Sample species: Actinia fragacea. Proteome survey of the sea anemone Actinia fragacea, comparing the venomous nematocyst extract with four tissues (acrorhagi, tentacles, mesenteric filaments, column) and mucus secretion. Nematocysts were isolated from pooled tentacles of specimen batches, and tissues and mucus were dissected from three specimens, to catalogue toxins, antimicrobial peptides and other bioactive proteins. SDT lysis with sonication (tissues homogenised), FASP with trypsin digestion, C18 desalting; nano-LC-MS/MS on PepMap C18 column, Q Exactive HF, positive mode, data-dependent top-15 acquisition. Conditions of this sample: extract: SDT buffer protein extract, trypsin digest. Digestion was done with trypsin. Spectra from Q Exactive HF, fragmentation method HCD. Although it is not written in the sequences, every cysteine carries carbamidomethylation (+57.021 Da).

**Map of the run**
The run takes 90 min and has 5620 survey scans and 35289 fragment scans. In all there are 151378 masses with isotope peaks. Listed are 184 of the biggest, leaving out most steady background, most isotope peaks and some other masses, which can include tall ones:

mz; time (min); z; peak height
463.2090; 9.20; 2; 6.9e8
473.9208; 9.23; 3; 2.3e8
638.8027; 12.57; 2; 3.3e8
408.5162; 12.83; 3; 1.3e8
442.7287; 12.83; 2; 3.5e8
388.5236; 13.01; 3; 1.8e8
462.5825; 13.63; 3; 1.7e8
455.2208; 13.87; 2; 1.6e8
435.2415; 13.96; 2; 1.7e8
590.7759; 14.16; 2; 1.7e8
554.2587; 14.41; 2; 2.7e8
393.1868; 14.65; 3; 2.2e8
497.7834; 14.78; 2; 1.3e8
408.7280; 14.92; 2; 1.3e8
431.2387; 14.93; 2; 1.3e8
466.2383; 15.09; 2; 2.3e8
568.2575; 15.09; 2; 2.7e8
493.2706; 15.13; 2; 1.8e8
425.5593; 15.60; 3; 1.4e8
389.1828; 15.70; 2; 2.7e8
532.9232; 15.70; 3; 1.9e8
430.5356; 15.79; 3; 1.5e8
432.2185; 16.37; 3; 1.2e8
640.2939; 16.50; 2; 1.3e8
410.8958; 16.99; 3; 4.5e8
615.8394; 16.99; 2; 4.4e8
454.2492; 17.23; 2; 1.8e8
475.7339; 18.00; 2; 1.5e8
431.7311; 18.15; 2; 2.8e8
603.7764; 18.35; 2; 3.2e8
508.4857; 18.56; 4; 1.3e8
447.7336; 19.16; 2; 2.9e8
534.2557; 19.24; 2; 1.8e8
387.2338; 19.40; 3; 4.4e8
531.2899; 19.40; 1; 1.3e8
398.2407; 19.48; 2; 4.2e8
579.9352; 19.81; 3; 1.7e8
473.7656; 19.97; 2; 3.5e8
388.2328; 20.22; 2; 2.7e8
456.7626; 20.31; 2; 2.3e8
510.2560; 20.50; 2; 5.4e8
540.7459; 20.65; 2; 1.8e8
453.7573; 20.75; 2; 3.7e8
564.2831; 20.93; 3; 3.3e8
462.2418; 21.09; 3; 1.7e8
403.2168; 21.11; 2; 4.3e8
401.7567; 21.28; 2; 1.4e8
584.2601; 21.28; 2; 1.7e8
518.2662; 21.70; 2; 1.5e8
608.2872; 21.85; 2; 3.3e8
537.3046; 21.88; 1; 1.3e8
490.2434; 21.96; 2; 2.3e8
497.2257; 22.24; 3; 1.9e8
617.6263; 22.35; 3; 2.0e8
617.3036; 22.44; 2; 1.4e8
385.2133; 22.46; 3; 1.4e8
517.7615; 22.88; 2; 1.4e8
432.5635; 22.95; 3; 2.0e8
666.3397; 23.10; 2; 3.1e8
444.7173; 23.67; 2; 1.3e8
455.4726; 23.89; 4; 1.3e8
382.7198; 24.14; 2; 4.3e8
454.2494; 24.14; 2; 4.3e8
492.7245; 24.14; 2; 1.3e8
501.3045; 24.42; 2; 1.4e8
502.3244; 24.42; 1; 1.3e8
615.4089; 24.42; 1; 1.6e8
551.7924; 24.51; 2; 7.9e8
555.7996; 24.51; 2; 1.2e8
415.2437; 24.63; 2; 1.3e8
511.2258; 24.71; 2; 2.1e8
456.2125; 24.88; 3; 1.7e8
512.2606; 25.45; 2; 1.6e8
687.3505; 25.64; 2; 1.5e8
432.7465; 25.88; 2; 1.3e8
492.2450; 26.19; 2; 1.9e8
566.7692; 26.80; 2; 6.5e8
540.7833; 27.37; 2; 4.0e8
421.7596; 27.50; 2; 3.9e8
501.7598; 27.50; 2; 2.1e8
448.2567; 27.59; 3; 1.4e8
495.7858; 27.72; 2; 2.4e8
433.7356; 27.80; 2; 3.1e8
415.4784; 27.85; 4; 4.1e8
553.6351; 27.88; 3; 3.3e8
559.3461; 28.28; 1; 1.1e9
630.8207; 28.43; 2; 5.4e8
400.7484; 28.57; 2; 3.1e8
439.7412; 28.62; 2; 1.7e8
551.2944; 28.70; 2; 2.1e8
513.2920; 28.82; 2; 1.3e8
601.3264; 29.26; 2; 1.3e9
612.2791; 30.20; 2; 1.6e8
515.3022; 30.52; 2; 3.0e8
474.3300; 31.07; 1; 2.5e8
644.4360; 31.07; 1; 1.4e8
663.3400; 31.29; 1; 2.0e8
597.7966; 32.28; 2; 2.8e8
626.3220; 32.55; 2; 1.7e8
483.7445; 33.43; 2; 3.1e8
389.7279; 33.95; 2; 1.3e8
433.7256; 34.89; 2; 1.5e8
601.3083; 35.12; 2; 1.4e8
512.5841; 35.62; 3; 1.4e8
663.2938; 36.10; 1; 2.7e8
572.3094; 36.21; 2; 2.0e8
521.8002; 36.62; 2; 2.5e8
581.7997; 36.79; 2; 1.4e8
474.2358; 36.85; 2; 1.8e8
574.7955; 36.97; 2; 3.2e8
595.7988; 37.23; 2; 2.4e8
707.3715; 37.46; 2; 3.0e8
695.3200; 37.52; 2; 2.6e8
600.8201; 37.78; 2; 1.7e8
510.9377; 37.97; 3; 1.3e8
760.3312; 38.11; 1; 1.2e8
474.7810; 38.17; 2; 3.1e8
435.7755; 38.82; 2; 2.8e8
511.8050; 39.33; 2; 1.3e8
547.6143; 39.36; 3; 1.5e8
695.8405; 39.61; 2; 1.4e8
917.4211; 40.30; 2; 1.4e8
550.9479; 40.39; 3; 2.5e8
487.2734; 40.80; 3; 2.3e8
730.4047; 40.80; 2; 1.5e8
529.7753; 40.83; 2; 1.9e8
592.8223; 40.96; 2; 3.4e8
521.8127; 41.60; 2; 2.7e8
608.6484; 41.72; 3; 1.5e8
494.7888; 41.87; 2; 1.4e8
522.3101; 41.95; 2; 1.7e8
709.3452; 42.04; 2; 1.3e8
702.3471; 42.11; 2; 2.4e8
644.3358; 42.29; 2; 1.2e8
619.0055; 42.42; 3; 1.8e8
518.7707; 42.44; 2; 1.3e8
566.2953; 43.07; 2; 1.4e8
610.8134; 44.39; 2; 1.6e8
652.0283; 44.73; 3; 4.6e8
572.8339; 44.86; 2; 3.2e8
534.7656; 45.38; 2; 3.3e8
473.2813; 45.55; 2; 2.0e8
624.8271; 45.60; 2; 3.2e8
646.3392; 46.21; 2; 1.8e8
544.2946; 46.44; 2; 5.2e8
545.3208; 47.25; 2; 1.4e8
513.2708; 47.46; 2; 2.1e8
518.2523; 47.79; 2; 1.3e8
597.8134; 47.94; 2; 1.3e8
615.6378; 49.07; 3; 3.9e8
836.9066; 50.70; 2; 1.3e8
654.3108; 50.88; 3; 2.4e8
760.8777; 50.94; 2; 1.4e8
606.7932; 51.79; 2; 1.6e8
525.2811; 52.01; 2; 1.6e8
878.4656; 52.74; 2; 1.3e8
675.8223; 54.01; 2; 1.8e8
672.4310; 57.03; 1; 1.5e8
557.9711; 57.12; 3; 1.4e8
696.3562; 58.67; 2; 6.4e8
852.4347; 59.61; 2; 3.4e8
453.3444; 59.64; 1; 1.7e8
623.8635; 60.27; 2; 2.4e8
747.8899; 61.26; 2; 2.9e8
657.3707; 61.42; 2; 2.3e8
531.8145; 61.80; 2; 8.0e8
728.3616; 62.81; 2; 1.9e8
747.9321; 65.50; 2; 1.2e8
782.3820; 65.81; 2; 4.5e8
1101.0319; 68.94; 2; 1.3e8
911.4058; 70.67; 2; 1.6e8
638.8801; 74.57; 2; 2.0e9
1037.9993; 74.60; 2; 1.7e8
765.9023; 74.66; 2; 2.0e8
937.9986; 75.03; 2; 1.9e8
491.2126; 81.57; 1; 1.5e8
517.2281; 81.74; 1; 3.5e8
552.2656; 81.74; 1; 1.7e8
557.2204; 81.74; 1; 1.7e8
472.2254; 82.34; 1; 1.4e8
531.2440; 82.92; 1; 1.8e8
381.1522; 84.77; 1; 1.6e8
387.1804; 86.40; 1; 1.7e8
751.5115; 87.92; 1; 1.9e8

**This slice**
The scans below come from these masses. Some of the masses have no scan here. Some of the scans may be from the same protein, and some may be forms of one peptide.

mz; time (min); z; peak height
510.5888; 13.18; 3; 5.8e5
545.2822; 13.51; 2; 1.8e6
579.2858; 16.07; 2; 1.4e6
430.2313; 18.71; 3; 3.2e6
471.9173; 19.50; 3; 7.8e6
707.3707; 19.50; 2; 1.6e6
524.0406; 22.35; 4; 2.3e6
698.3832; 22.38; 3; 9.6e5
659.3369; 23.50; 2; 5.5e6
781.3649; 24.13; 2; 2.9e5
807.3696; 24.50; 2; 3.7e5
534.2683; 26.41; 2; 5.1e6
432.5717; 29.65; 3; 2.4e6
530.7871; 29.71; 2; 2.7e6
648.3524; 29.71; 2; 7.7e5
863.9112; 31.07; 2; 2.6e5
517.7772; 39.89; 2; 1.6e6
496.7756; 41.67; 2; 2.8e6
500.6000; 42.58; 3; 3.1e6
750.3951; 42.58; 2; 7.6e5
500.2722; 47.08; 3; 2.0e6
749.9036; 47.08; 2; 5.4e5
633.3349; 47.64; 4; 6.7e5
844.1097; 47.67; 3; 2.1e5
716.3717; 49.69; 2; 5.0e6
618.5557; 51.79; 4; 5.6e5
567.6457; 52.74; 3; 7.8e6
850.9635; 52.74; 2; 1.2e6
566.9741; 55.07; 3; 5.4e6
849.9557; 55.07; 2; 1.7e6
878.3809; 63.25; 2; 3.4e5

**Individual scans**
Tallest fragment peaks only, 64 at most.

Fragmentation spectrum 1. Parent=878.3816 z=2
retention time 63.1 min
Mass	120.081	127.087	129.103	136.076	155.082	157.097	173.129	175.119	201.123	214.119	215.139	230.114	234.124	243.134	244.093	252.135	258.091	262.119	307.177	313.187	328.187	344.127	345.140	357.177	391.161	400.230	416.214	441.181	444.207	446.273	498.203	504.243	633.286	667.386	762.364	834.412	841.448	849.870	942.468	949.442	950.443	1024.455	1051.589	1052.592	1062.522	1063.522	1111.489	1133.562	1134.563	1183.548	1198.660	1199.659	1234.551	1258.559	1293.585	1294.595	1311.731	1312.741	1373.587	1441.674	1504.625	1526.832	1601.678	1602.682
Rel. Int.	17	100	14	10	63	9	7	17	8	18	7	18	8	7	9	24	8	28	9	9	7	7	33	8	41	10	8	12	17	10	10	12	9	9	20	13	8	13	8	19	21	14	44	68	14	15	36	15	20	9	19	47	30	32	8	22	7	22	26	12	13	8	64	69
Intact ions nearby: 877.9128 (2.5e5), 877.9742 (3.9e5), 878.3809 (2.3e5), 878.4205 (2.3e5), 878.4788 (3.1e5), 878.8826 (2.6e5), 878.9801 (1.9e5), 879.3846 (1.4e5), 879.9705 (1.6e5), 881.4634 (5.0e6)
Sequences that fit:
1) GPPMDFSFDSEELER: 0.99
Protein: GRIP and coiled-coil domain-containing protein 2-like (LOC116301995, A0A6P8IJG5, Actinia tenebrosa)
Labelled peaks:
120.08 immonium F
127.09 a2
155.08 b2
175.12 y1
234.12 b3-18
252.14 b3
344.13 int. PMD
441.18 int. PPMD
498.20 b5
762.36 y6
849.87 y14^2
1024.46 y8
1111.49 y9
1258.56 y10
1373.59 y11
1504.63 y12
1601.68 y13
1602.68 y13 M+1

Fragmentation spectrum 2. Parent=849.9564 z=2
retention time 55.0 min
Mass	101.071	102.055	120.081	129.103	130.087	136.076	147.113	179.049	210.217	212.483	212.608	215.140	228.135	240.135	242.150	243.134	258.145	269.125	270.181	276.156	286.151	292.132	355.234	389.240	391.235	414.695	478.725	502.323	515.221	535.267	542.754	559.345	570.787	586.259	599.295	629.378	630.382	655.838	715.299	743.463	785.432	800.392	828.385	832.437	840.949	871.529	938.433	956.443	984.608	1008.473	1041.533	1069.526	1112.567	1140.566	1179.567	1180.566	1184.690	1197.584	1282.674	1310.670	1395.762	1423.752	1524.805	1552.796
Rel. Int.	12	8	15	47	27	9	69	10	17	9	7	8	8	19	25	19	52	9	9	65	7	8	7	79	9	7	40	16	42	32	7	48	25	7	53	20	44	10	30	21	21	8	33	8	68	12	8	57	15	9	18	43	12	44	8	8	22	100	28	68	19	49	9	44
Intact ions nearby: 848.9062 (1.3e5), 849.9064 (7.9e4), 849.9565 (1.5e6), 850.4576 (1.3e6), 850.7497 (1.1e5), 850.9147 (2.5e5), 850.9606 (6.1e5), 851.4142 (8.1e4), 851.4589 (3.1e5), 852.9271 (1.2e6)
Sequences that fit:
1) ERNDAEIQLAGLLEK: 0.99
Protein: GRIP and coiled-coil domain-containing protein 2-like (LOC116301995, A0A6P8IJG5, Actinia tenebrosa)
Labelled peaks:
101.07 immonium Q
102.06 a1
129.10 y1-18
130.09 y1-17
147.11 y1
215.14 int. EI-28
242.15 int. IQ
243.13 int. EI
258.15 y2-18
269.13 b2-17
276.16 y2
286.15 b2
355.23 int. IQL
389.24 y3
414.70 b7^2
478.73 b8^2
502.32 y4
515.22 b4
535.27 b9^2
559.35 y5
570.79 b10^2
586.26 b5
599.30 b11^2
630.38 y6
655.84 b12^2
715.30 b6
743.46 y7
785.43 y14^2
800.39 a7
828.39 b7
840.95 precursor-18^2
871.53 y8
938.43 b8-18
956.44 b8
984.61 y9
1041.53 a9
1069.53 b9
1112.57 a10
1140.57 b10
1179.57 b11-18
1180.57 b11-17
1184.69 y11
1197.58 b11
1282.67 a12
1310.67 b12
1395.76 a13
1423.75 b13
1524.81 a14
1552.80 b14

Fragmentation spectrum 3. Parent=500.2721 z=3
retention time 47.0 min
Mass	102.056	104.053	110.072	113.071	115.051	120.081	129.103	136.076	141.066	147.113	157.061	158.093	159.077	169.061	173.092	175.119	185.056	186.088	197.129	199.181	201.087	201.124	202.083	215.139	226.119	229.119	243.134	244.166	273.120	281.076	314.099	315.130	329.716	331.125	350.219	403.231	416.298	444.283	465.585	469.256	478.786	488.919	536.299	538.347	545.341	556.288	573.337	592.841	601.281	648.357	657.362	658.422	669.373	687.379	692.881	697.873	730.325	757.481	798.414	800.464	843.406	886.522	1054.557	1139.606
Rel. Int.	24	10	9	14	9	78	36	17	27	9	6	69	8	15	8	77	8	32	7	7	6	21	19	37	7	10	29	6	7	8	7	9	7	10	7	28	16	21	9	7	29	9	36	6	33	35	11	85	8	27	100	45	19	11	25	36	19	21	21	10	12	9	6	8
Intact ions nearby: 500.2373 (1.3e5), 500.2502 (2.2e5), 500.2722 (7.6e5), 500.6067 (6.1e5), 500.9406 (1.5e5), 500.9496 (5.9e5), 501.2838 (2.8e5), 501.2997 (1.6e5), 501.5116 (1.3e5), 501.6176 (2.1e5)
Sequences that fit:
1) NAEIDRLNGILDR: 0.99
Protein: GRIP and coiled-coil domain-containing protein 2-like (LOC116301995, A0A6P8IJG5, Actinia tenebrosa)
Labelled peaks:
102.06 immonium E
158.09 a2
169.06 b2-17
173.09 int. AE-28
175.12 y1
186.09 b2
201.09 int. AE
201.12 int. ID-28
215.14 int. EI-28
229.12 int. ID
243.13 int. EI
273.12 y2-17
315.13 b3
403.23 y3
478.79 y8^2
536.30 y9^2
573.34 y5
592.84 y10^2
648.36 y11-18^2
657.36 y11^2
669.37 y6-18
687.38 y6
692.88 y12^2
800.46 y7
1054.56 y9-17

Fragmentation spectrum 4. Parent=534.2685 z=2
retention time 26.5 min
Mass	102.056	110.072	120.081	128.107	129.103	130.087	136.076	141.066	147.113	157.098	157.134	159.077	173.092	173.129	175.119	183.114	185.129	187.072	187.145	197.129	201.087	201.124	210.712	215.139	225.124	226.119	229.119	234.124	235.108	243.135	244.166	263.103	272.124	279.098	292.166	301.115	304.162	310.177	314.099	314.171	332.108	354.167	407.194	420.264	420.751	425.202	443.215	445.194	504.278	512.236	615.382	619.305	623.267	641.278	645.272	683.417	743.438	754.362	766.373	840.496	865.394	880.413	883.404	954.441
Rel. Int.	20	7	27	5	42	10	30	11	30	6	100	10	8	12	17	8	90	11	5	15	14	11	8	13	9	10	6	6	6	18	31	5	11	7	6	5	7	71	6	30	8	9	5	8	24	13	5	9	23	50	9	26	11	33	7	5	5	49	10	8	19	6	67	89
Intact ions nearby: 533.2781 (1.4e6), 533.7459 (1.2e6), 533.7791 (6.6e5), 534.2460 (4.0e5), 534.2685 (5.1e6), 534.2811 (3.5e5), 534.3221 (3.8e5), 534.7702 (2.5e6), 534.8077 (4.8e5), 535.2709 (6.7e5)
Sequences that fit: none found

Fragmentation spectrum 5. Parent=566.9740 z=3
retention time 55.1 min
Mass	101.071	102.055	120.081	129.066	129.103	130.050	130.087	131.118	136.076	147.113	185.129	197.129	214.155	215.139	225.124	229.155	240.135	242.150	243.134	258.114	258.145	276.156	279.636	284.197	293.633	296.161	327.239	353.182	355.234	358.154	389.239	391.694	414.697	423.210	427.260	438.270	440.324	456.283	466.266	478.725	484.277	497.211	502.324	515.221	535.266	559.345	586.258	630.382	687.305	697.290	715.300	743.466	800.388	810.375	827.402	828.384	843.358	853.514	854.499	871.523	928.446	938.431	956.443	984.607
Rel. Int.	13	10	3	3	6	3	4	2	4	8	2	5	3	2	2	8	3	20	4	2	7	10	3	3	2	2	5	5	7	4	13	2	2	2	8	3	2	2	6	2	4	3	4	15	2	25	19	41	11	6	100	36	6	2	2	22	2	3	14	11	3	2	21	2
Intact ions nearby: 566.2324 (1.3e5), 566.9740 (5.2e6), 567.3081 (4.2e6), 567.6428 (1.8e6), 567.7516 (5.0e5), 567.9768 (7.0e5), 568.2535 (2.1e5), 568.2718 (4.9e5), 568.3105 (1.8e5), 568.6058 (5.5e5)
The same neutral mass as scan 2, in a different charge state and at about the same time. The peaks in common include that scan's y2, y3, y4, y5, y6, y7, y8 and y9.
Sequences that fit:
1) ERNDAEIQLAGLLEK: 0.99
Protein: GRIP and coiled-coil domain-containing protein 2-like (LOC116301995, A0A6P8IJG5, Actinia tenebrosa)
Labelled peaks:
101.07 immonium Q
102.06 a1
129.07 int. AG
129.10 y1-18
130.09 y1-17
147.11 y1
185.13 int. LA
214.16 int. IQ-28
215.14 int. EI-28
225.12 int. EI-18
242.15 int. IQ
243.13 int. EI
258.11 b4^2
258.15 y2-18
276.16 y2
284.20 int. GLL
293.63 b5^2
355.23 int. IQL
358.15 b6^2
389.24 y3
414.70 b7^2
427.26 y8-18^2
478.73 b8^2
484.28 int. EIQL
497.21 b4-18
502.32 y4
515.22 b4
535.27 b9^2
559.35 y5
586.26 b5
630.38 y6
687.31 a6
697.29 b6-18
715.30 b6
743.47 y7
800.39 a7
810.38 b7-18
828.38 b7
853.51 y8-18
854.50 y8-17
871.52 y8
928.45 a8
938.43 b8-18
956.44 b8
984.61 y9

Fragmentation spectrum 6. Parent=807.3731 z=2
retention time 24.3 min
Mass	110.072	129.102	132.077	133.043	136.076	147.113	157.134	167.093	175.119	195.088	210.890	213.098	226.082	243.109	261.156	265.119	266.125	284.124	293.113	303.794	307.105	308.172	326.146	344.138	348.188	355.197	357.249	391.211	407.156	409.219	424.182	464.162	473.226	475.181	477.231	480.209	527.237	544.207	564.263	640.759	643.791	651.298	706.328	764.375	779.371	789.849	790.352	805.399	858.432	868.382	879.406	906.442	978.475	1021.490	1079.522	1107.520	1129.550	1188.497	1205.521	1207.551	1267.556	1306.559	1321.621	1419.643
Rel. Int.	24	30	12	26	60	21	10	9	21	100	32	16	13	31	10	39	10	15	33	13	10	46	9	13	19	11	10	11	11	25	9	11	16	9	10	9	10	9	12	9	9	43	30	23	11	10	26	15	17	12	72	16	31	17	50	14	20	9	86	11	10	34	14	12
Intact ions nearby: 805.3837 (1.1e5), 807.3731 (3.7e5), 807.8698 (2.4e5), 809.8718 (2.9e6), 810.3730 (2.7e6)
Sequences that fit:
1) YENQTVDLSSESNK: 0.99
Protein: GRIP and coiled-coil domain-containing protein 2-like (LOC116301995, A0A6P8IJG5, Actinia tenebrosa)
Labelled peaks:
129.10 y1-18
136.08 immonium Y
147.11 y1
261.16 y2
265.12 a2
293.11 b2
348.19 y3
407.16 b3
477.23 y4
564.26 y5
651.30 y6
764.38 y7
879.41 y8
978.48 y9
1079.52 y10
1321.62 y12

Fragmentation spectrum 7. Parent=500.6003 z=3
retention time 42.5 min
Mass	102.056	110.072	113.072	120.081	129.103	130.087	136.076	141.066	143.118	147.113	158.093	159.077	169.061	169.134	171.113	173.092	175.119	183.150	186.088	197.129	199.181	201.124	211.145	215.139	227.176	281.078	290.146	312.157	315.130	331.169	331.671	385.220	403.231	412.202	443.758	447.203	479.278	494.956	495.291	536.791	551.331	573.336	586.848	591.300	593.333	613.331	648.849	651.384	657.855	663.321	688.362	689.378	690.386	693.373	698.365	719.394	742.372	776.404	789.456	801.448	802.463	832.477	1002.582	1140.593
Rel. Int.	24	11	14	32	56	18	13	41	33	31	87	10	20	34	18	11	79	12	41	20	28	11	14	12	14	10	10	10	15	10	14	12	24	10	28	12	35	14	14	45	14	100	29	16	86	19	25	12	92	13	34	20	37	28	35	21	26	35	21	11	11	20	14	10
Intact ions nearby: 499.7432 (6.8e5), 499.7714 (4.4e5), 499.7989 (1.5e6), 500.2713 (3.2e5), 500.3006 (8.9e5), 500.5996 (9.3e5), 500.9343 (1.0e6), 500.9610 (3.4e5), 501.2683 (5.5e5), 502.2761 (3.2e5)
Relative to scan 3, this peptide measures about 0.98 Da heavier. The peaks in common include scan 3's b2, b3, y1, y3 and y5. Shifted by that mass, divided by the ion's charge: scan 3's y6 to 688.36, y7 to 801.45, y8^2 to 479.28, y9^2 to 536.79, y10^2 to 593.33.
Sequences that fit:
1) NAEIDRLN(+0.98)GILDR: 0.99
Protein: GRIP and coiled-coil domain-containing protein 2-like (LOC116301995, A0A6P8IJG5, Actinia tenebrosa)
Labelled peaks:
102.06 immonium E
143.12 int. GI-28
158.09 a2
169.06 b2-17
171.11 int. GI
175.12 y1
186.09 b2
199.18 int. IL-28
227.18 int. IL
290.15 y2
315.13 b3
385.22 y3-18
403.23 y3
479.28 y8^2
536.79 y9^2
573.34 y5
593.33 y10^2
648.85 y11-18^2
657.86 y11^2
688.36 y6
693.37 y12^2
801.45 y7

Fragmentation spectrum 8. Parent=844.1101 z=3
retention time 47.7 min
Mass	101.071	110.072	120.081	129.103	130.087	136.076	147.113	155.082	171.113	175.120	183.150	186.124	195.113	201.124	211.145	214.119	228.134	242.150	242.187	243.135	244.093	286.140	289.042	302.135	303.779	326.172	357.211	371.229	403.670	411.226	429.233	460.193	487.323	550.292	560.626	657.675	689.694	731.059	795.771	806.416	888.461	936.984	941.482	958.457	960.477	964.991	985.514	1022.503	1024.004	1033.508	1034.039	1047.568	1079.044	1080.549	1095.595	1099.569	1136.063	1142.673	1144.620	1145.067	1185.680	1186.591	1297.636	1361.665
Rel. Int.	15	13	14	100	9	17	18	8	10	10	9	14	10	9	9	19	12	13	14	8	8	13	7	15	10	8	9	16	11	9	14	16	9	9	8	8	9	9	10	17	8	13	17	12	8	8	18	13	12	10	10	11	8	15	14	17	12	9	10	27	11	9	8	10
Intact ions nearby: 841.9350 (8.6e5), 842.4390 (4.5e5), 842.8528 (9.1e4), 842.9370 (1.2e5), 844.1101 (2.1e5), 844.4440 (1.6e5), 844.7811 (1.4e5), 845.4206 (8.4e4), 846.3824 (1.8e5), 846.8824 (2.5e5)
Sequences that fit:
1) IKELEELLHQHEVENSDLQVK: 0.90
Protein: GRIP and coiled-coil domain-containing protein 2-like (LOC116301995, A0A6P8IJG5, Actinia tenebrosa)
Labelled peaks:
101.07 immonium Q
110.07 immonium H
129.10 y1-18
130.09 y1-17
147.11 y1
242.19 b2
357.21 y3-17
371.23 b3
487.32 y4
806.42 y20^3
964.99 b16^2
1022.50 b17^2
1024.00 y17^2
1079.04 b18^2
1080.55 y18^2
1136.06 y19-18^2
1145.07 y19^2
1297.64 y11

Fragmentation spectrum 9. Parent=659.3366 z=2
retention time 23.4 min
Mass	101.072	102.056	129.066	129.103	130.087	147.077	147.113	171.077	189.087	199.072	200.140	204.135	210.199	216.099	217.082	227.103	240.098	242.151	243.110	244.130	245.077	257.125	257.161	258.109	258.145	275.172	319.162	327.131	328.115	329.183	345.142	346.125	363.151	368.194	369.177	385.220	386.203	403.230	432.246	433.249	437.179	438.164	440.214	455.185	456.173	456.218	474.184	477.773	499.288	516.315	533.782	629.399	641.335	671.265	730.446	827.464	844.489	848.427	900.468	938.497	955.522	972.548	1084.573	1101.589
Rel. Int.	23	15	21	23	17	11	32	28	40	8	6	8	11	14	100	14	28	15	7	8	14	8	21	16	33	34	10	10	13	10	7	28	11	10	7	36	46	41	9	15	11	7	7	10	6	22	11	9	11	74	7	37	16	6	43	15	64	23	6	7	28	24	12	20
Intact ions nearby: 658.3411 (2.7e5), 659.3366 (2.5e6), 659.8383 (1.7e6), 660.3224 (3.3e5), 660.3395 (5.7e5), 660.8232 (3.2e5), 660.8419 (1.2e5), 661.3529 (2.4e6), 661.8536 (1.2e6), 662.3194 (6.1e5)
Sequences that fit:
1) TDEQNTLLQQK: 0.99
Protein: GRIP and coiled-coil domain-containing protein 2-like (LOC116301995, A0A6P8IJG5, Actinia tenebrosa)
Labelled peaks:
101.07 immonium Q
102.06 immonium E
129.10 y1-18
130.09 y1-17
147.11 y1
189.09 a2
199.07 b2-18
216.10 int. NT
217.08 b2
240.10 int. EQ-18
242.15 int. LQ
243.11 int. QN
245.08 int. DE
257.13 int. QQ
257.16 y2-18
258.11 int. EQ
258.15 y2-17
275.17 y2
328.12 b3-18
329.18 int. NTL
346.13 b3
385.22 y3-18
386.20 y3-17
403.23 y3
456.17 b4-18
474.18 b4
477.77 y8-18^2
499.29 y4-17
516.32 y4
629.40 y5
671.27 b6-18
730.45 y6
827.46 y7-17
844.49 y7
955.52 y8-17
972.55 y8
1084.57 y9-17
1101.59 y9

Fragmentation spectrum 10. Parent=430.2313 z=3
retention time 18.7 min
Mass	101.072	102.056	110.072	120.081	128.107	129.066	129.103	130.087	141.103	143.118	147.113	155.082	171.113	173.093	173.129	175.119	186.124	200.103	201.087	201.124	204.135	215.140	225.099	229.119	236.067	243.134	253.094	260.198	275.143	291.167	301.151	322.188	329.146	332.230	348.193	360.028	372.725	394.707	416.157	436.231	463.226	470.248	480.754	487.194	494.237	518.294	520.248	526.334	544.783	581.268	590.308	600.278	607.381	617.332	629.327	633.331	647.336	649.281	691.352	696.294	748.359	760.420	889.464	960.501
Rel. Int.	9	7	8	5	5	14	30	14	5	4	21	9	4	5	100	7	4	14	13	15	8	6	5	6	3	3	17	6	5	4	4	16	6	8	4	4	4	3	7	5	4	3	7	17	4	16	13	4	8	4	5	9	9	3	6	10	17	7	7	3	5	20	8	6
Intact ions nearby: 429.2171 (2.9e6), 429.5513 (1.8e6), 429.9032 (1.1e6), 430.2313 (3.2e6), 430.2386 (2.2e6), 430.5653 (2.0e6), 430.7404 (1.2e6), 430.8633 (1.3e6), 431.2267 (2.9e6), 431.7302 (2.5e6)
Sequences that fit:
1) SIGAAELEGEKGK: 0.99
Protein: GRIP and coiled-coil domain-containing protein 2-like (LOC116301995, A0A6P8IJG5, Actinia tenebrosa)
Labelled peaks:
101.07 int. GA-28
102.06 immonium E
129.07 int. GA
129.10 y1-18
130.09 y1-17
143.12 int. IG-28
147.11 y1
171.11 int. IG
173.09 int. AE-28
173.13 a2
186.12 y2-18
200.10 int. GAA
201.09 int. AE
201.12 b2
204.14 y2
215.14 int. EL-28
243.13 int. EL
329.15 int. GAAE
332.23 y3
436.23 y8-18^2
480.75 y9^2
518.29 y5
544.78 y11^2
629.33 y6-18
647.34 y6
760.42 y7
889.46 y8
960.50 y9

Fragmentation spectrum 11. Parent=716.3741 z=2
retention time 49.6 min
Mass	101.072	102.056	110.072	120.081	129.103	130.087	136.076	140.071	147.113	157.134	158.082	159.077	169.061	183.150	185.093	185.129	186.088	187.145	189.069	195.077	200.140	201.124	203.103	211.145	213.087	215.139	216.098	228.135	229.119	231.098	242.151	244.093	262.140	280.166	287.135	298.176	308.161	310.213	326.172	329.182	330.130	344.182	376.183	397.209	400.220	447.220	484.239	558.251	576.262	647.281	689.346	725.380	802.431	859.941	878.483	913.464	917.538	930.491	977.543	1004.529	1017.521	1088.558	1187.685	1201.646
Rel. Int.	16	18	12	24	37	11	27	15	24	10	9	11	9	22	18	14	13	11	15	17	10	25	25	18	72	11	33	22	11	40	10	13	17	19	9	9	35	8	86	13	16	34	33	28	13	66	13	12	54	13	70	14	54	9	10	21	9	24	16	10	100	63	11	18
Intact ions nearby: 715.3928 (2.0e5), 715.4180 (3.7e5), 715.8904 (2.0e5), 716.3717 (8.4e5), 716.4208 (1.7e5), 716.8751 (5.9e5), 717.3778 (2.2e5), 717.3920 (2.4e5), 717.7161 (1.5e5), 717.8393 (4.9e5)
Sequences that fit:
1) ETLASQLLEANDK: 0.99
Protein: GRIP and coiled-coil domain-containing protein 2-like (LOC116301995, A0A6P8IJG5, Actinia tenebrosa)
Labelled peaks:
101.07 immonium Q
102.06 a1
129.10 y1-18
130.09 y1-17
147.11 y1
157.13 int. LA-28
159.08 int. AS
185.13 int. LA
186.09 int. AN
187.15 int. TL-28
203.10 a2
213.09 b2-18
215.14 int. TL
216.10 int. SQ
231.10 b2
242.15 int. QL
262.14 y2
287.14 int. ASQ
326.17 b3-18
329.18 int. SQL
344.18 b3
376.18 y3
397.21 b4-18
400.22 int. LASQ
447.22 y4
484.24 b5-18
558.25 y5-18
576.26 y5
689.35 y6
725.38 b7-18
802.43 y7
913.46 y8-17
930.49 y8
1017.52 y9
1088.56 y10
1201.65 y11

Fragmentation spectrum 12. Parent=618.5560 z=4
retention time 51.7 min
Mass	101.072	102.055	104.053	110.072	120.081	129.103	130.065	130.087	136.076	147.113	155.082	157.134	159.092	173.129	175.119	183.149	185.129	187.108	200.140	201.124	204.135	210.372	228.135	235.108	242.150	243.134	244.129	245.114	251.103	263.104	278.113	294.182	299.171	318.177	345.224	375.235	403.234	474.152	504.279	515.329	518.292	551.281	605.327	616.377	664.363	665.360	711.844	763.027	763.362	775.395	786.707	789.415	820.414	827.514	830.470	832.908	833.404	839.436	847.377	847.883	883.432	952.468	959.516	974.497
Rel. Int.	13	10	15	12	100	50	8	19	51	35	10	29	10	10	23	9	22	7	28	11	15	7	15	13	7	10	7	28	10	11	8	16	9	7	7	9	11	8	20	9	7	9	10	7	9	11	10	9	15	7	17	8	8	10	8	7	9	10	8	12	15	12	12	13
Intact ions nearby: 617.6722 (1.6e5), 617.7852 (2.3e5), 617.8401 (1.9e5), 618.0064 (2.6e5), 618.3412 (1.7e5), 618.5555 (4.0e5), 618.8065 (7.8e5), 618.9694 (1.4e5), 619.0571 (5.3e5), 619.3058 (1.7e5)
Sequences that fit:
1) IADYDKTIEDRDEEIFSLNGK: 0.99
Protein: GRIP and coiled-coil domain-containing protein 2-like (LOC116301995, A0A6P8IJG5, Actinia tenebrosa)
Labelled peaks:
102.06 immonium E
120.08 immonium F
129.10 y1-18
130.09 y1-17
136.08 immonium Y
147.11 y1
157.13 a2
185.13 b2
187.11 y2-17
204.14 y2
318.18 y3
518.29 y5
665.36 y6
711.84 y12^2
763.03 y19^3
763.36 y19^3 M+1
786.71 y20^3
832.91 y14^2
833.40 y14^2 M+1
847.38 b14^2
847.88 b14^2 M+1
883.43 y15^2

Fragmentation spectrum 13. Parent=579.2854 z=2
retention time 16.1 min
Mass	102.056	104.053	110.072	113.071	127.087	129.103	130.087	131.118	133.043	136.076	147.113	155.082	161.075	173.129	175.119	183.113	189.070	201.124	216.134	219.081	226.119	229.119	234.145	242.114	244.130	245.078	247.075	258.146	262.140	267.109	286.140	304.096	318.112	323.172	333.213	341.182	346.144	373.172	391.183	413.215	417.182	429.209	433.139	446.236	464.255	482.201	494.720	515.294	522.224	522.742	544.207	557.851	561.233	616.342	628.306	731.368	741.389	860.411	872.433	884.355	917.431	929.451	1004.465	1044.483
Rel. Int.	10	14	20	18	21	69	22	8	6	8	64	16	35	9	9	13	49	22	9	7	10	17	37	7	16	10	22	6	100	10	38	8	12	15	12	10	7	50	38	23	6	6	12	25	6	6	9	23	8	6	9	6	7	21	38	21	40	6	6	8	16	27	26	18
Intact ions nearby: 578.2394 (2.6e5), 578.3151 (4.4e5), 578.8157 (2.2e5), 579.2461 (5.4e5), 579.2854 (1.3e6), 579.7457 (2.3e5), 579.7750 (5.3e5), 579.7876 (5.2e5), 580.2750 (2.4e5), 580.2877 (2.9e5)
Sequences that fit:
1) LDGMLSQHEK: 0.99
Protein: GRIP and coiled-coil domain-containing protein 2-like (LOC116301995, A0A6P8IJG5, Actinia tenebrosa)
Labelled peaks:
102.06 immonium E
104.05 immonium M
110.07 immonium H
129.10 y1-18
130.09 y1-17
147.11 y1
201.12 a2
229.12 b2
258.15 a3
286.14 b3
304.10 int. DGM
413.22 y3
417.18 b4
482.20 int. SQHE
522.74 y9^2
628.31 y5
741.39 y6
872.43 y7
929.45 y8
1044.48 y9

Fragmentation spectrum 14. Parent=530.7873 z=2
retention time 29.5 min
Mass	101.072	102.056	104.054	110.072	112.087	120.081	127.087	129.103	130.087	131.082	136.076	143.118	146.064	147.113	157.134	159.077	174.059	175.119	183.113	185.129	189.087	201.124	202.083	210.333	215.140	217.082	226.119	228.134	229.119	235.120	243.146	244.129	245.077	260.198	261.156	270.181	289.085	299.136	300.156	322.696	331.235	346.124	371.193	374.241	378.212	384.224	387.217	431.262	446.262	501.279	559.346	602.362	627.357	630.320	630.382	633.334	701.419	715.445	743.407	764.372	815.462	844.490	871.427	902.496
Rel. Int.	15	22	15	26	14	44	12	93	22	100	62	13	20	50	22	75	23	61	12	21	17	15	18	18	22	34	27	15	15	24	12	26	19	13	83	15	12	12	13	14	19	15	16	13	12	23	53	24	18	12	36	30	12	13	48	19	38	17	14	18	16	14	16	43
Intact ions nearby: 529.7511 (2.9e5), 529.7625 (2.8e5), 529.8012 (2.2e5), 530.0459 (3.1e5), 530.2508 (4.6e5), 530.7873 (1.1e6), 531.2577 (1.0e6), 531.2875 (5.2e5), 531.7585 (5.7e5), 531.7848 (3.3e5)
Sequences that fit:
1) SASNAALDALK: 0.99
Protein: GRIP and coiled-coil domain-containing protein 2-like (LOC116301995, A0A6P8IJG5, Actinia tenebrosa)
Labelled peaks:
129.10 y1-18
130.09 y1-17
131.08 a2
147.11 y1
159.08 b2
260.20 y2
300.16 int. ALD
331.24 y3
371.19 int. AALD
446.26 y4
559.35 y5
630.38 y6
701.42 y7
815.46 y8
902.50 y9

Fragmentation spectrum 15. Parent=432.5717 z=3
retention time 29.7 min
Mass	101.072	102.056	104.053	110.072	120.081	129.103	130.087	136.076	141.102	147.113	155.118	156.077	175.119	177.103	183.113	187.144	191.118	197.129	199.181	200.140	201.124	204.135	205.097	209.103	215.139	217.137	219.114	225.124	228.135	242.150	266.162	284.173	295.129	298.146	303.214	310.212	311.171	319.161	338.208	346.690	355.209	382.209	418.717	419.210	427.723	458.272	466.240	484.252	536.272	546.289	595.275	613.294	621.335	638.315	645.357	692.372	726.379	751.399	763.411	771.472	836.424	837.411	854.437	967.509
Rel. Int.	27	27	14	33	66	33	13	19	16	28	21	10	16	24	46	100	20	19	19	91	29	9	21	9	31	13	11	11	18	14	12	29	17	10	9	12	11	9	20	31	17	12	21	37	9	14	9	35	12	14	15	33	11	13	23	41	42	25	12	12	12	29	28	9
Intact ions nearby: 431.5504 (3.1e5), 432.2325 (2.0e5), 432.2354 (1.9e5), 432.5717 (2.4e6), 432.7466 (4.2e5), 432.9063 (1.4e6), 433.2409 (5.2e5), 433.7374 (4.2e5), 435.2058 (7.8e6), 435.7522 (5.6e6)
Sequences that fit:
1) NLTIQLEEAHK: 0.99
Protein: GRIP and coiled-coil domain-containing protein 2-like (LOC116301995, A0A6P8IJG5, Actinia tenebrosa)
Labelled peaks:
101.07 immonium Q
102.06 immonium E
110.07 immonium H
129.10 y1-18
130.09 y1-17
147.11 y1
200.14 a2
228.14 b2
266.16 y2-18
284.17 y2
298.15 y5-18^2
311.17 b3-18
355.21 y3
418.72 y7-18^2
419.21 y7-17^2
427.72 y7^2
466.24 y4-18
484.25 y4
613.29 y5
726.38 y6
836.42 y7-18
837.41 y7-17
854.44 y7

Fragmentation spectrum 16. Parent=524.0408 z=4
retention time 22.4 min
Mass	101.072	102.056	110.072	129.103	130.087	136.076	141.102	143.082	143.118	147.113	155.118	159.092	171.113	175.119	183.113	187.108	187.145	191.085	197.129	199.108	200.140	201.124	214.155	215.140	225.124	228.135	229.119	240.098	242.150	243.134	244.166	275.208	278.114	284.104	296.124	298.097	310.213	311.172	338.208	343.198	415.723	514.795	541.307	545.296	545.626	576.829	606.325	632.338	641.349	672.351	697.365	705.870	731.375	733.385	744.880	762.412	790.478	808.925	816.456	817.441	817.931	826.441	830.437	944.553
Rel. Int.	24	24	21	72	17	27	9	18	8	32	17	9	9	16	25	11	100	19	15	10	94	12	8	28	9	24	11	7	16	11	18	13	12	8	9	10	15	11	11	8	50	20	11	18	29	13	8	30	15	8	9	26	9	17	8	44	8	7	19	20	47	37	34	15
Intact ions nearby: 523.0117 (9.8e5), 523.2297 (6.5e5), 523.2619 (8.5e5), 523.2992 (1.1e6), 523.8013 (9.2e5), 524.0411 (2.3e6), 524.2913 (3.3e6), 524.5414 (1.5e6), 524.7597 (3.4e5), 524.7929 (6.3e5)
Against scan 15, this peptide measures about 797.44 Da heavier. Recurring here: scan 15's b2 and y1. Shifted by that mass, divided by the ion's charge: scan 15's y7^2 to 826.44 (y14^2 here).
Sequences that fit:
1) NLTIQLEEAHKGNEQLKK: 0.99
Protein: GRIP and coiled-coil domain-containing protein 2-like (LOC116301995, A0A6P8IJG5, Actinia tenebrosa)
Labelled peaks:
101.07 immonium Q
102.06 immonium E
110.07 immonium H
129.10 y1-18
130.09 y1-17
147.11 y1
200.14 a2
228.14 b2
275.21 y2
311.17 b3-18
343.20 int. TIQ
541.31 y9^2
576.83 y10^2
632.34 y11-18^2
641.35 y11^2
705.87 y12^2
762.41 y13^2
816.46 y7
817.44 y14-18^2
817.93 y14-17^2
826.44 y14^2
944.55 y8

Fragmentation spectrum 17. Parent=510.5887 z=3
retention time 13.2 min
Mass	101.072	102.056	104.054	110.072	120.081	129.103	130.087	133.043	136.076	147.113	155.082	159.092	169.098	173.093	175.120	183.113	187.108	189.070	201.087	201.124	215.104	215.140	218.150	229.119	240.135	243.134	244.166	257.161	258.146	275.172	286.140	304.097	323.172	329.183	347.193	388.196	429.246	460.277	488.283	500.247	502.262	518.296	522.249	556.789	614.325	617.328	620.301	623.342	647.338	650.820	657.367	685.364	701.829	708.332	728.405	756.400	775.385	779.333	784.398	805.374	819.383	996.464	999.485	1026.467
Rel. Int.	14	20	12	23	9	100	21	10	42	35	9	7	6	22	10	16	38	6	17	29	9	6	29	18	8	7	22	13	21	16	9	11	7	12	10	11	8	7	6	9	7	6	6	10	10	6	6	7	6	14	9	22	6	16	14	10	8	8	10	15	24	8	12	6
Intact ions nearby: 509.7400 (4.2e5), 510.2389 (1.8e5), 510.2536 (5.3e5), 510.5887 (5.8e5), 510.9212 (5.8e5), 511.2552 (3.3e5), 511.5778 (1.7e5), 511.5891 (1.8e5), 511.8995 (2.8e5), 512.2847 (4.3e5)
Sequences that fit:
1) LDGMLSQHEKDQK with an M+1 precursor: 0.99
Protein: GRIP and coiled-coil domain-containing protein 2-like (LOC116301995, A0A6P8IJG5, Actinia tenebrosa)
Labelled peaks:
101.07 immonium Q
102.06 immonium E
104.05 immonium M
110.07 immonium H
129.10 y1-18
130.09 y1-17
147.11 y1
201.12 a2
229.12 b2
257.16 y2-18
258.15 a3
275.17 y2
286.14 b3
304.10 int. DGM
329.18 int. LSQ
500.25 y8^2
518.30 y4
556.79 y9^2
647.34 y5
650.82 y11^2
708.33 y12^2
784.40 y6
999.49 y8

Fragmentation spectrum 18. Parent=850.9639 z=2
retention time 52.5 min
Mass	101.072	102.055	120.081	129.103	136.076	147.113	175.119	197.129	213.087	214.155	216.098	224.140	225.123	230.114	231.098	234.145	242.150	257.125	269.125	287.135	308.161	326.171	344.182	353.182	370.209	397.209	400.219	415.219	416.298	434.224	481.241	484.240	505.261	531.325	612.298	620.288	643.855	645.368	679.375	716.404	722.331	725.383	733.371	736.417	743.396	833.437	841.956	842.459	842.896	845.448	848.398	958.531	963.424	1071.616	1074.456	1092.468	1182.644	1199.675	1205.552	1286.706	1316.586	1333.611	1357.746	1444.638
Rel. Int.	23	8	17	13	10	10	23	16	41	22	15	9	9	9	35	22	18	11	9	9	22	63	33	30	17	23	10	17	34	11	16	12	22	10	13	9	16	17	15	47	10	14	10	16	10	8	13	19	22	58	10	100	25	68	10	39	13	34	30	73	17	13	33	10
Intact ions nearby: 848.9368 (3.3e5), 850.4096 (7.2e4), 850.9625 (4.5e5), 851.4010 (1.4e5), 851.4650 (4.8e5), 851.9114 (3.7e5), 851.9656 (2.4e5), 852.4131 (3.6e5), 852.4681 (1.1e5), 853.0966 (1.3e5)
Against scan 11, this peptide measures about 269.18 Da heavier. Shared peaks include scan 11's b2 and b3. Moved by the same mass: scan 11's y1 to 416.30 (y3 here), y2 to 531.33 (y4 here), y3 to 645.37 (y5 here), y4 to 716.40 (y6 here), y5 to 845.45 (y7 here).
Sequences that fit:
1) ETLASQLLEANDKLR: 0.99
Protein: GRIP and coiled-coil domain-containing protein 2-like (LOC116301995, A0A6P8IJG5, Actinia tenebrosa)
Labelled peaks:
101.07 immonium Q
102.06 a1
175.12 y1
213.09 b2-18
216.10 int. SQ
231.10 b2
269.13 int. ASQ-18
287.14 int. ASQ
326.17 b3-18
344.18 b3
397.21 b4-18
400.22 int. LASQ
415.22 b4
416.30 y3
484.24 b5-18
531.33 y4
612.30 b6-18
643.86 y11^2
645.37 y5
679.38 y12^2
716.40 y6
725.38 b7-18
743.40 b7
841.96 precursor-18^2
842.46 precursor-18^2 M+1
845.45 y7
958.53 y8
1071.62 y9
1182.64 y10-17
1199.68 y10
1286.71 y11
1357.75 y12
Likely also present: QLQQLEDDLDAAESK/2 at m/z 851.91, with y1 147.11, y2 234.15, b2 242.15, b3 370.21, y4 434.22, y5 505.26, y6 620.29, y7 733.37, y8 848.40, y9 963.42, y10 1092.47, y11 1205.55, y12 1333.61

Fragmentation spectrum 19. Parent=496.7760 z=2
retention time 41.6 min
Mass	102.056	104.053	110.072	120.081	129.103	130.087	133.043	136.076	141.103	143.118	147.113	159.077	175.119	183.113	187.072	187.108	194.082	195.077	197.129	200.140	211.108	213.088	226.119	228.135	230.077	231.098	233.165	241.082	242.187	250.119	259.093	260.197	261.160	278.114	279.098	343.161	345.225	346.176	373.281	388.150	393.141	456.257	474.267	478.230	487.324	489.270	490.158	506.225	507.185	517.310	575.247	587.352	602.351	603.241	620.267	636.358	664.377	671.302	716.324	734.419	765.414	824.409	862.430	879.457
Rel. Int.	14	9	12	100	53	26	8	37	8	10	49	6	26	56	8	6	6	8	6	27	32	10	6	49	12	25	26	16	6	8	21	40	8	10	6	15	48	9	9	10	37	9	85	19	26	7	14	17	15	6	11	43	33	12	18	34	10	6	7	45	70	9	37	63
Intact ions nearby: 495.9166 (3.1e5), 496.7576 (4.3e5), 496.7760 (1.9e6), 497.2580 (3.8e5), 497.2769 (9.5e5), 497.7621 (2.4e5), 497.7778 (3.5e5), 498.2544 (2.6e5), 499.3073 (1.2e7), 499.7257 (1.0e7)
Sequences that fit:
1) LNYDNLLK: 0.99
Protein: GRIP and coiled-coil domain-containing protein 2-like (LOC116301995, A0A6P8IJG5, Actinia tenebrosa)
Labelled peaks:
129.10 y1-18
130.09 y1-17
136.08 immonium Y
147.11 y1
200.14 a2
211.11 b2-17
228.14 b2
242.19 y2-18
260.20 y2
343.16 int. DNL
373.28 y3
393.14 int. NYD
478.23 a4
487.32 y4
506.23 b4
507.19 int. NYDN
602.35 y5
603.24 b5-17
620.27 b5
716.32 b6-17
765.41 y6
862.43 y7-17
879.46 y7

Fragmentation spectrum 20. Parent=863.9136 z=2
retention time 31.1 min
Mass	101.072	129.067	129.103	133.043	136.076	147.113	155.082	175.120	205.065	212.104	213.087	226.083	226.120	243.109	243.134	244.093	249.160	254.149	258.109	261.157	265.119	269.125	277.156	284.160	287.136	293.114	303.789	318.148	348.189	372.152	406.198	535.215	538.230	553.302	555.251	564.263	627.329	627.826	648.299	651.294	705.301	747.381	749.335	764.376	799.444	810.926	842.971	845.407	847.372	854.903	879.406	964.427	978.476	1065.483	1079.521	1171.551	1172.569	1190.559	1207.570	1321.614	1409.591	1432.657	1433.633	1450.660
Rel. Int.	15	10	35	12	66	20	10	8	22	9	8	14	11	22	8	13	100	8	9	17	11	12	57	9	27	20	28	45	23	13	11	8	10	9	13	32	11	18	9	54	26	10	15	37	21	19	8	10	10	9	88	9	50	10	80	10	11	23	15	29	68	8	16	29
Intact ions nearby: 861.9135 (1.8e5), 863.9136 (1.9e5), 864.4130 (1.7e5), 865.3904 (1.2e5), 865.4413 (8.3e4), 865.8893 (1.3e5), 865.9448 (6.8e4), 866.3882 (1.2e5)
Compared with scan 6, this peptide measures about 113.08 Da heavier. The peaks in common include that scan's y3, y5, y6, y7, y8, y9, y10 and y12. Moved by the same mass: scan 6's b2 to 406.20 (b3 here).
Sequences that fit:
1) IYENQTVDLSSESNK: 0.99
Protein: GRIP and coiled-coil domain-containing protein 2-like (LOC116301995, A0A6P8IJG5, Actinia tenebrosa)
Labelled peaks:
101.07 immonium Q
129.10 y1-18
136.08 immonium Y
147.11 y1
226.08 int. EN-18
243.11 int. NQ
244.09 int. EN
249.16 a2
261.16 y2
265.12 int. YE-28
277.16 b2
293.11 int. YE
348.19 y3
372.15 int. ENQ
406.20 b3
535.22 int. YENQ
564.26 y5
648.30 b5
651.29 y6
749.34 b6
764.38 y7
854.90 precursor-18^2
879.41 y8
978.48 y9
1079.52 y10
1190.56 y11-17
1207.57 y11
1321.61 y12
1432.66 y13-18
1433.63 y13-17
1450.66 y13

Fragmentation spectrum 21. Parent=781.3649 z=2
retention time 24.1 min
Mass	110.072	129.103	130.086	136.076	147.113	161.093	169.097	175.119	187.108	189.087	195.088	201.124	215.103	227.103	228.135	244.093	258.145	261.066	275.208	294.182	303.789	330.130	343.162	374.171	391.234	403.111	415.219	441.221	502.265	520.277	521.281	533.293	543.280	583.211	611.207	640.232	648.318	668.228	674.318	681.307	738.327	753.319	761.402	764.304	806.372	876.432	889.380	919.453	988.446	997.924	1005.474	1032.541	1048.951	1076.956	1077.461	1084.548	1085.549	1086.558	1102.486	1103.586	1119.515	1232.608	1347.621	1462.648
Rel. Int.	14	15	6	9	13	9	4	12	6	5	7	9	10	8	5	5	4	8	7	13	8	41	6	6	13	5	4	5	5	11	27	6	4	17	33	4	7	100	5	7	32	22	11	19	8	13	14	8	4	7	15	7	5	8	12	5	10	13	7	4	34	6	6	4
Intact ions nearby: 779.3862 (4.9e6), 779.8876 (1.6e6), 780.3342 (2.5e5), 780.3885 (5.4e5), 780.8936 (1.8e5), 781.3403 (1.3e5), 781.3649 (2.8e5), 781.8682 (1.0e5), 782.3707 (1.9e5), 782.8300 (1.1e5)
Sequences that fit:
1) VDDLNEDLDEEKK: 0.99
Protein: GRIP and coiled-coil domain-containing protein 2-like (LOC116301995, A0A6P8IJG5, Actinia tenebrosa)
Labelled peaks:
129.10 y1-18
130.09 y1-17
147.11 y1
187.11 a2
215.10 b2
275.21 y2
330.13 b3
343.16 int. DLN
533.29 y4
648.32 y5
674.32 y11^2
761.40 y6
876.43 y7
988.45 y8-17
1005.47 y8
1102.49 y9-17
1119.52 y9
1232.61 y10
1347.62 y11
1462.65 y12

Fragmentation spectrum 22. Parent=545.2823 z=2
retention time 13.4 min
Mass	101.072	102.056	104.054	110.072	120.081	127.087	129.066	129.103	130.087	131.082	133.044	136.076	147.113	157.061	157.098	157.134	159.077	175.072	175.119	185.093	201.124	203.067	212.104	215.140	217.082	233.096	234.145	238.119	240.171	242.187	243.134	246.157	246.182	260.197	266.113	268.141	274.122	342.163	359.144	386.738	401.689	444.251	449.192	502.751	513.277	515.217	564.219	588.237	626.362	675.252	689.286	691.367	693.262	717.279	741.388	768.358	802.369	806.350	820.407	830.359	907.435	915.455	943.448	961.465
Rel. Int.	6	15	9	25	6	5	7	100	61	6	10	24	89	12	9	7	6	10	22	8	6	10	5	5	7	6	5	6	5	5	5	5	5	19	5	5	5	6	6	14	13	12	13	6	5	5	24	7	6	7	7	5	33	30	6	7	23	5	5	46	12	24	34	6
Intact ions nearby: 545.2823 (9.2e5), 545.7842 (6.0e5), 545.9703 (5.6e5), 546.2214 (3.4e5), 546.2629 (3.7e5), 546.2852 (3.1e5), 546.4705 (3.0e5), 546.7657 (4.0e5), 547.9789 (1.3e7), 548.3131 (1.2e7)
Sequences that fit:
1) SDDNRELLK: 0.99
Protein: GRIP and coiled-coil domain-containing protein 2-like (LOC116301995, A0A6P8IJG5, Actinia tenebrosa)
Labelled peaks:
102.06 immonium E
129.10 y1-18
130.09 y1-17
147.11 y1
175.07 a2
203.07 b2
242.19 y2-18
260.20 y2
359.14 b6^2
386.74 y6^2
444.25 y7^2
513.28 int. NREL
515.22 int. DNRE
588.24 b5
689.29 a6
717.28 b6
802.37 a7
830.36 b7
915.46 a8
943.45 b8

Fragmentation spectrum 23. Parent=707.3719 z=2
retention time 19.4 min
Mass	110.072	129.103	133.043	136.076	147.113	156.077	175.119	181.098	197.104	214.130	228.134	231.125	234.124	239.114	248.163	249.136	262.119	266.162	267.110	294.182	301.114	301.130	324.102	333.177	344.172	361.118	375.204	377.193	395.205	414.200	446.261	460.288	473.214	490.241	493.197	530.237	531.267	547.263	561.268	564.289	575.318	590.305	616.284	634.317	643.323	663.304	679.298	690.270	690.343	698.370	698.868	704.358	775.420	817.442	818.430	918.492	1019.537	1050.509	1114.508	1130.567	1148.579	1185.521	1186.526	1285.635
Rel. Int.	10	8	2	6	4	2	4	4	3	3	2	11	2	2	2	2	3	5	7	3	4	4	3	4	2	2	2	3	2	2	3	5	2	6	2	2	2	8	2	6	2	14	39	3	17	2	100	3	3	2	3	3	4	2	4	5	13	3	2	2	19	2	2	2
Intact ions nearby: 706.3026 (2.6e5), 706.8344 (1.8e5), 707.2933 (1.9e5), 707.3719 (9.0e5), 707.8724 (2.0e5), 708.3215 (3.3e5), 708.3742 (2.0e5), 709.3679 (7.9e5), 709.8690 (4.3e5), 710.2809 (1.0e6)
Sequences that fit:
1) KHETTIEDLTAR: 0.99
Protein: GRIP and coiled-coil domain-containing protein 2-like (LOC116301995, A0A6P8IJG5, Actinia tenebrosa)
Labelled peaks:
110.07 immonium H
175.12 y1
249.14 b2-17
266.16 b2
344.17 y6-17^2
377.19 b3-18
395.21 b3
460.29 y4
575.32 y5
634.32 y11-18^2
643.32 y11^2
698.37 precursor-18^2
698.87 precursor-18^2 M+1
704.36 y6
817.44 y7
918.49 y8
1019.54 y9
1050.51 b9-17
1130.57 y10-18
1148.58 y10
1285.64 y11

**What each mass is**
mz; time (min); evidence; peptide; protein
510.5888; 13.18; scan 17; LDGMLSQHEKDQK with an M+1 precursor; GRIP and coiled-coil domain-containing protein 2-like (A0A6P8IJG5)
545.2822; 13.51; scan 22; SDDNRELLK; GRIP and coiled-coil domain-containing protein 2-like (A0A6P8IJG5)
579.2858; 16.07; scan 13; LDGMLSQHEK; GRIP and coiled-coil domain-containing protein 2-like (A0A6P8IJG5)
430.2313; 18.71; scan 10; SIGAAELEGEKGK; GRIP and coiled-coil domain-containing protein 2-like (A0A6P8IJG5)
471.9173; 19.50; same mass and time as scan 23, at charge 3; KHETTIEDLTAR; GRIP and coiled-coil domain-containing protein 2-like (A0A6P8IJG5)
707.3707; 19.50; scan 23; KHETTIEDLTAR; GRIP and coiled-coil domain-containing protein 2-like (A0A6P8IJG5)
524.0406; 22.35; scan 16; NLTIQLEEAHKGNEQLKK; GRIP and coiled-coil domain-containing protein 2-like (A0A6P8IJG5)
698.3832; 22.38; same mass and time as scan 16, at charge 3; NLTIQLEEAHKGNEQLKK; GRIP and coiled-coil domain-containing protein 2-like (A0A6P8IJG5)
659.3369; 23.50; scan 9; TDEQNTLLQQK; GRIP and coiled-coil domain-containing protein 2-like (A0A6P8IJG5)
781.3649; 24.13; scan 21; VDDLNEDLDEEKK; GRIP and coiled-coil domain-containing protein 2-like (A0A6P8IJG5)
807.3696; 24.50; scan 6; YENQTVDLSSESNK; GRIP and coiled-coil domain-containing protein 2-like (A0A6P8IJG5)
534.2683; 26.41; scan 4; unknown; -
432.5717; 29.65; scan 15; NLTIQLEEAHK; GRIP and coiled-coil domain-containing protein 2-like (A0A6P8IJG5)
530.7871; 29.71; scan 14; SASNAALDALK; GRIP and coiled-coil domain-containing protein 2-like (A0A6P8IJG5)
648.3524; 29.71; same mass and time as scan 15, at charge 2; NLTIQLEEAHK; GRIP and coiled-coil domain-containing protein 2-like (A0A6P8IJG5)
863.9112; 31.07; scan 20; IYENQTVDLSSESNK; GRIP and coiled-coil domain-containing protein 2-like (A0A6P8IJG5)
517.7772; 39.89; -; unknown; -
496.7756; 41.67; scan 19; LNYDNLLK; GRIP and coiled-coil domain-containing protein 2-like (A0A6P8IJG5)
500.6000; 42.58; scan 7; NAEIDRLN(+0.98)GILDR; GRIP and coiled-coil domain-containing protein 2-like (A0A6P8IJG5)
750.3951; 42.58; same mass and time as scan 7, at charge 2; NAEIDRLN(+0.98)GILDR; GRIP and coiled-coil domain-containing protein 2-like (A0A6P8IJG5)
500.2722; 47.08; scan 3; NAEIDRLNGILDR; GRIP and coiled-coil domain-containing protein 2-like (A0A6P8IJG5)
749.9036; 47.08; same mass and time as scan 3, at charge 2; NAEIDRLNGILDR; GRIP and coiled-coil domain-containing protein 2-like (A0A6P8IJG5)
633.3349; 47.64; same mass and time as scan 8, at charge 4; IKELEELLHQHEVENSDLQVK; GRIP and coiled-coil domain-containing protein 2-like (A0A6P8IJG5)
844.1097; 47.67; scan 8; IKELEELLHQHEVENSDLQVK; GRIP and coiled-coil domain-containing protein 2-like (A0A6P8IJG5)
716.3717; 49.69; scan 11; ETLASQLLEANDK; GRIP and coiled-coil domain-containing protein 2-like (A0A6P8IJG5)
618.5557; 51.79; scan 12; IADYDKTIEDRDEEIFSLNGK; GRIP and coiled-coil domain-containing protein 2-like (A0A6P8IJG5)
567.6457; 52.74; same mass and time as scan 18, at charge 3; ETLASQLLEANDKLR; GRIP and coiled-coil domain-containing protein 2-like (A0A6P8IJG5)
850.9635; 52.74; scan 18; ETLASQLLEANDKLR; GRIP and coiled-coil domain-containing protein 2-like (A0A6P8IJG5)
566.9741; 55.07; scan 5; ERNDAEIQLAGLLEK; GRIP and coiled-coil domain-containing protein 2-like (A0A6P8IJG5)
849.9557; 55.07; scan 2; ERNDAEIQLAGLLEK; GRIP and coiled-coil domain-containing protein 2-like (A0A6P8IJG5)
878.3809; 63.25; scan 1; GPPMDFSFDSEELER; GRIP and coiled-coil domain-containing protein 2-like (A0A6P8IJG5)

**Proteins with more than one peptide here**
- Scans 1, 2, 3, 5, 6, 7, 8, 9, 10, 11, 12, 13, 14, 15, 16, 17, 18, 19, 20, 21, 22 and 23: 20 peptides of GRIP and coiled-coil domain-containing protein 2-like (LOC116301995, A0A6P8IJG5, Actinia tenebrosa). These scans cover residues 72-84, 249-256, 312-326, 331-351, 374-386, 396-413, 429-449, 461-469, 516-526, 543-557, 597-609, 636-648, 652-666, 804-818, 847-858 and 874-884 of its 2836 residues.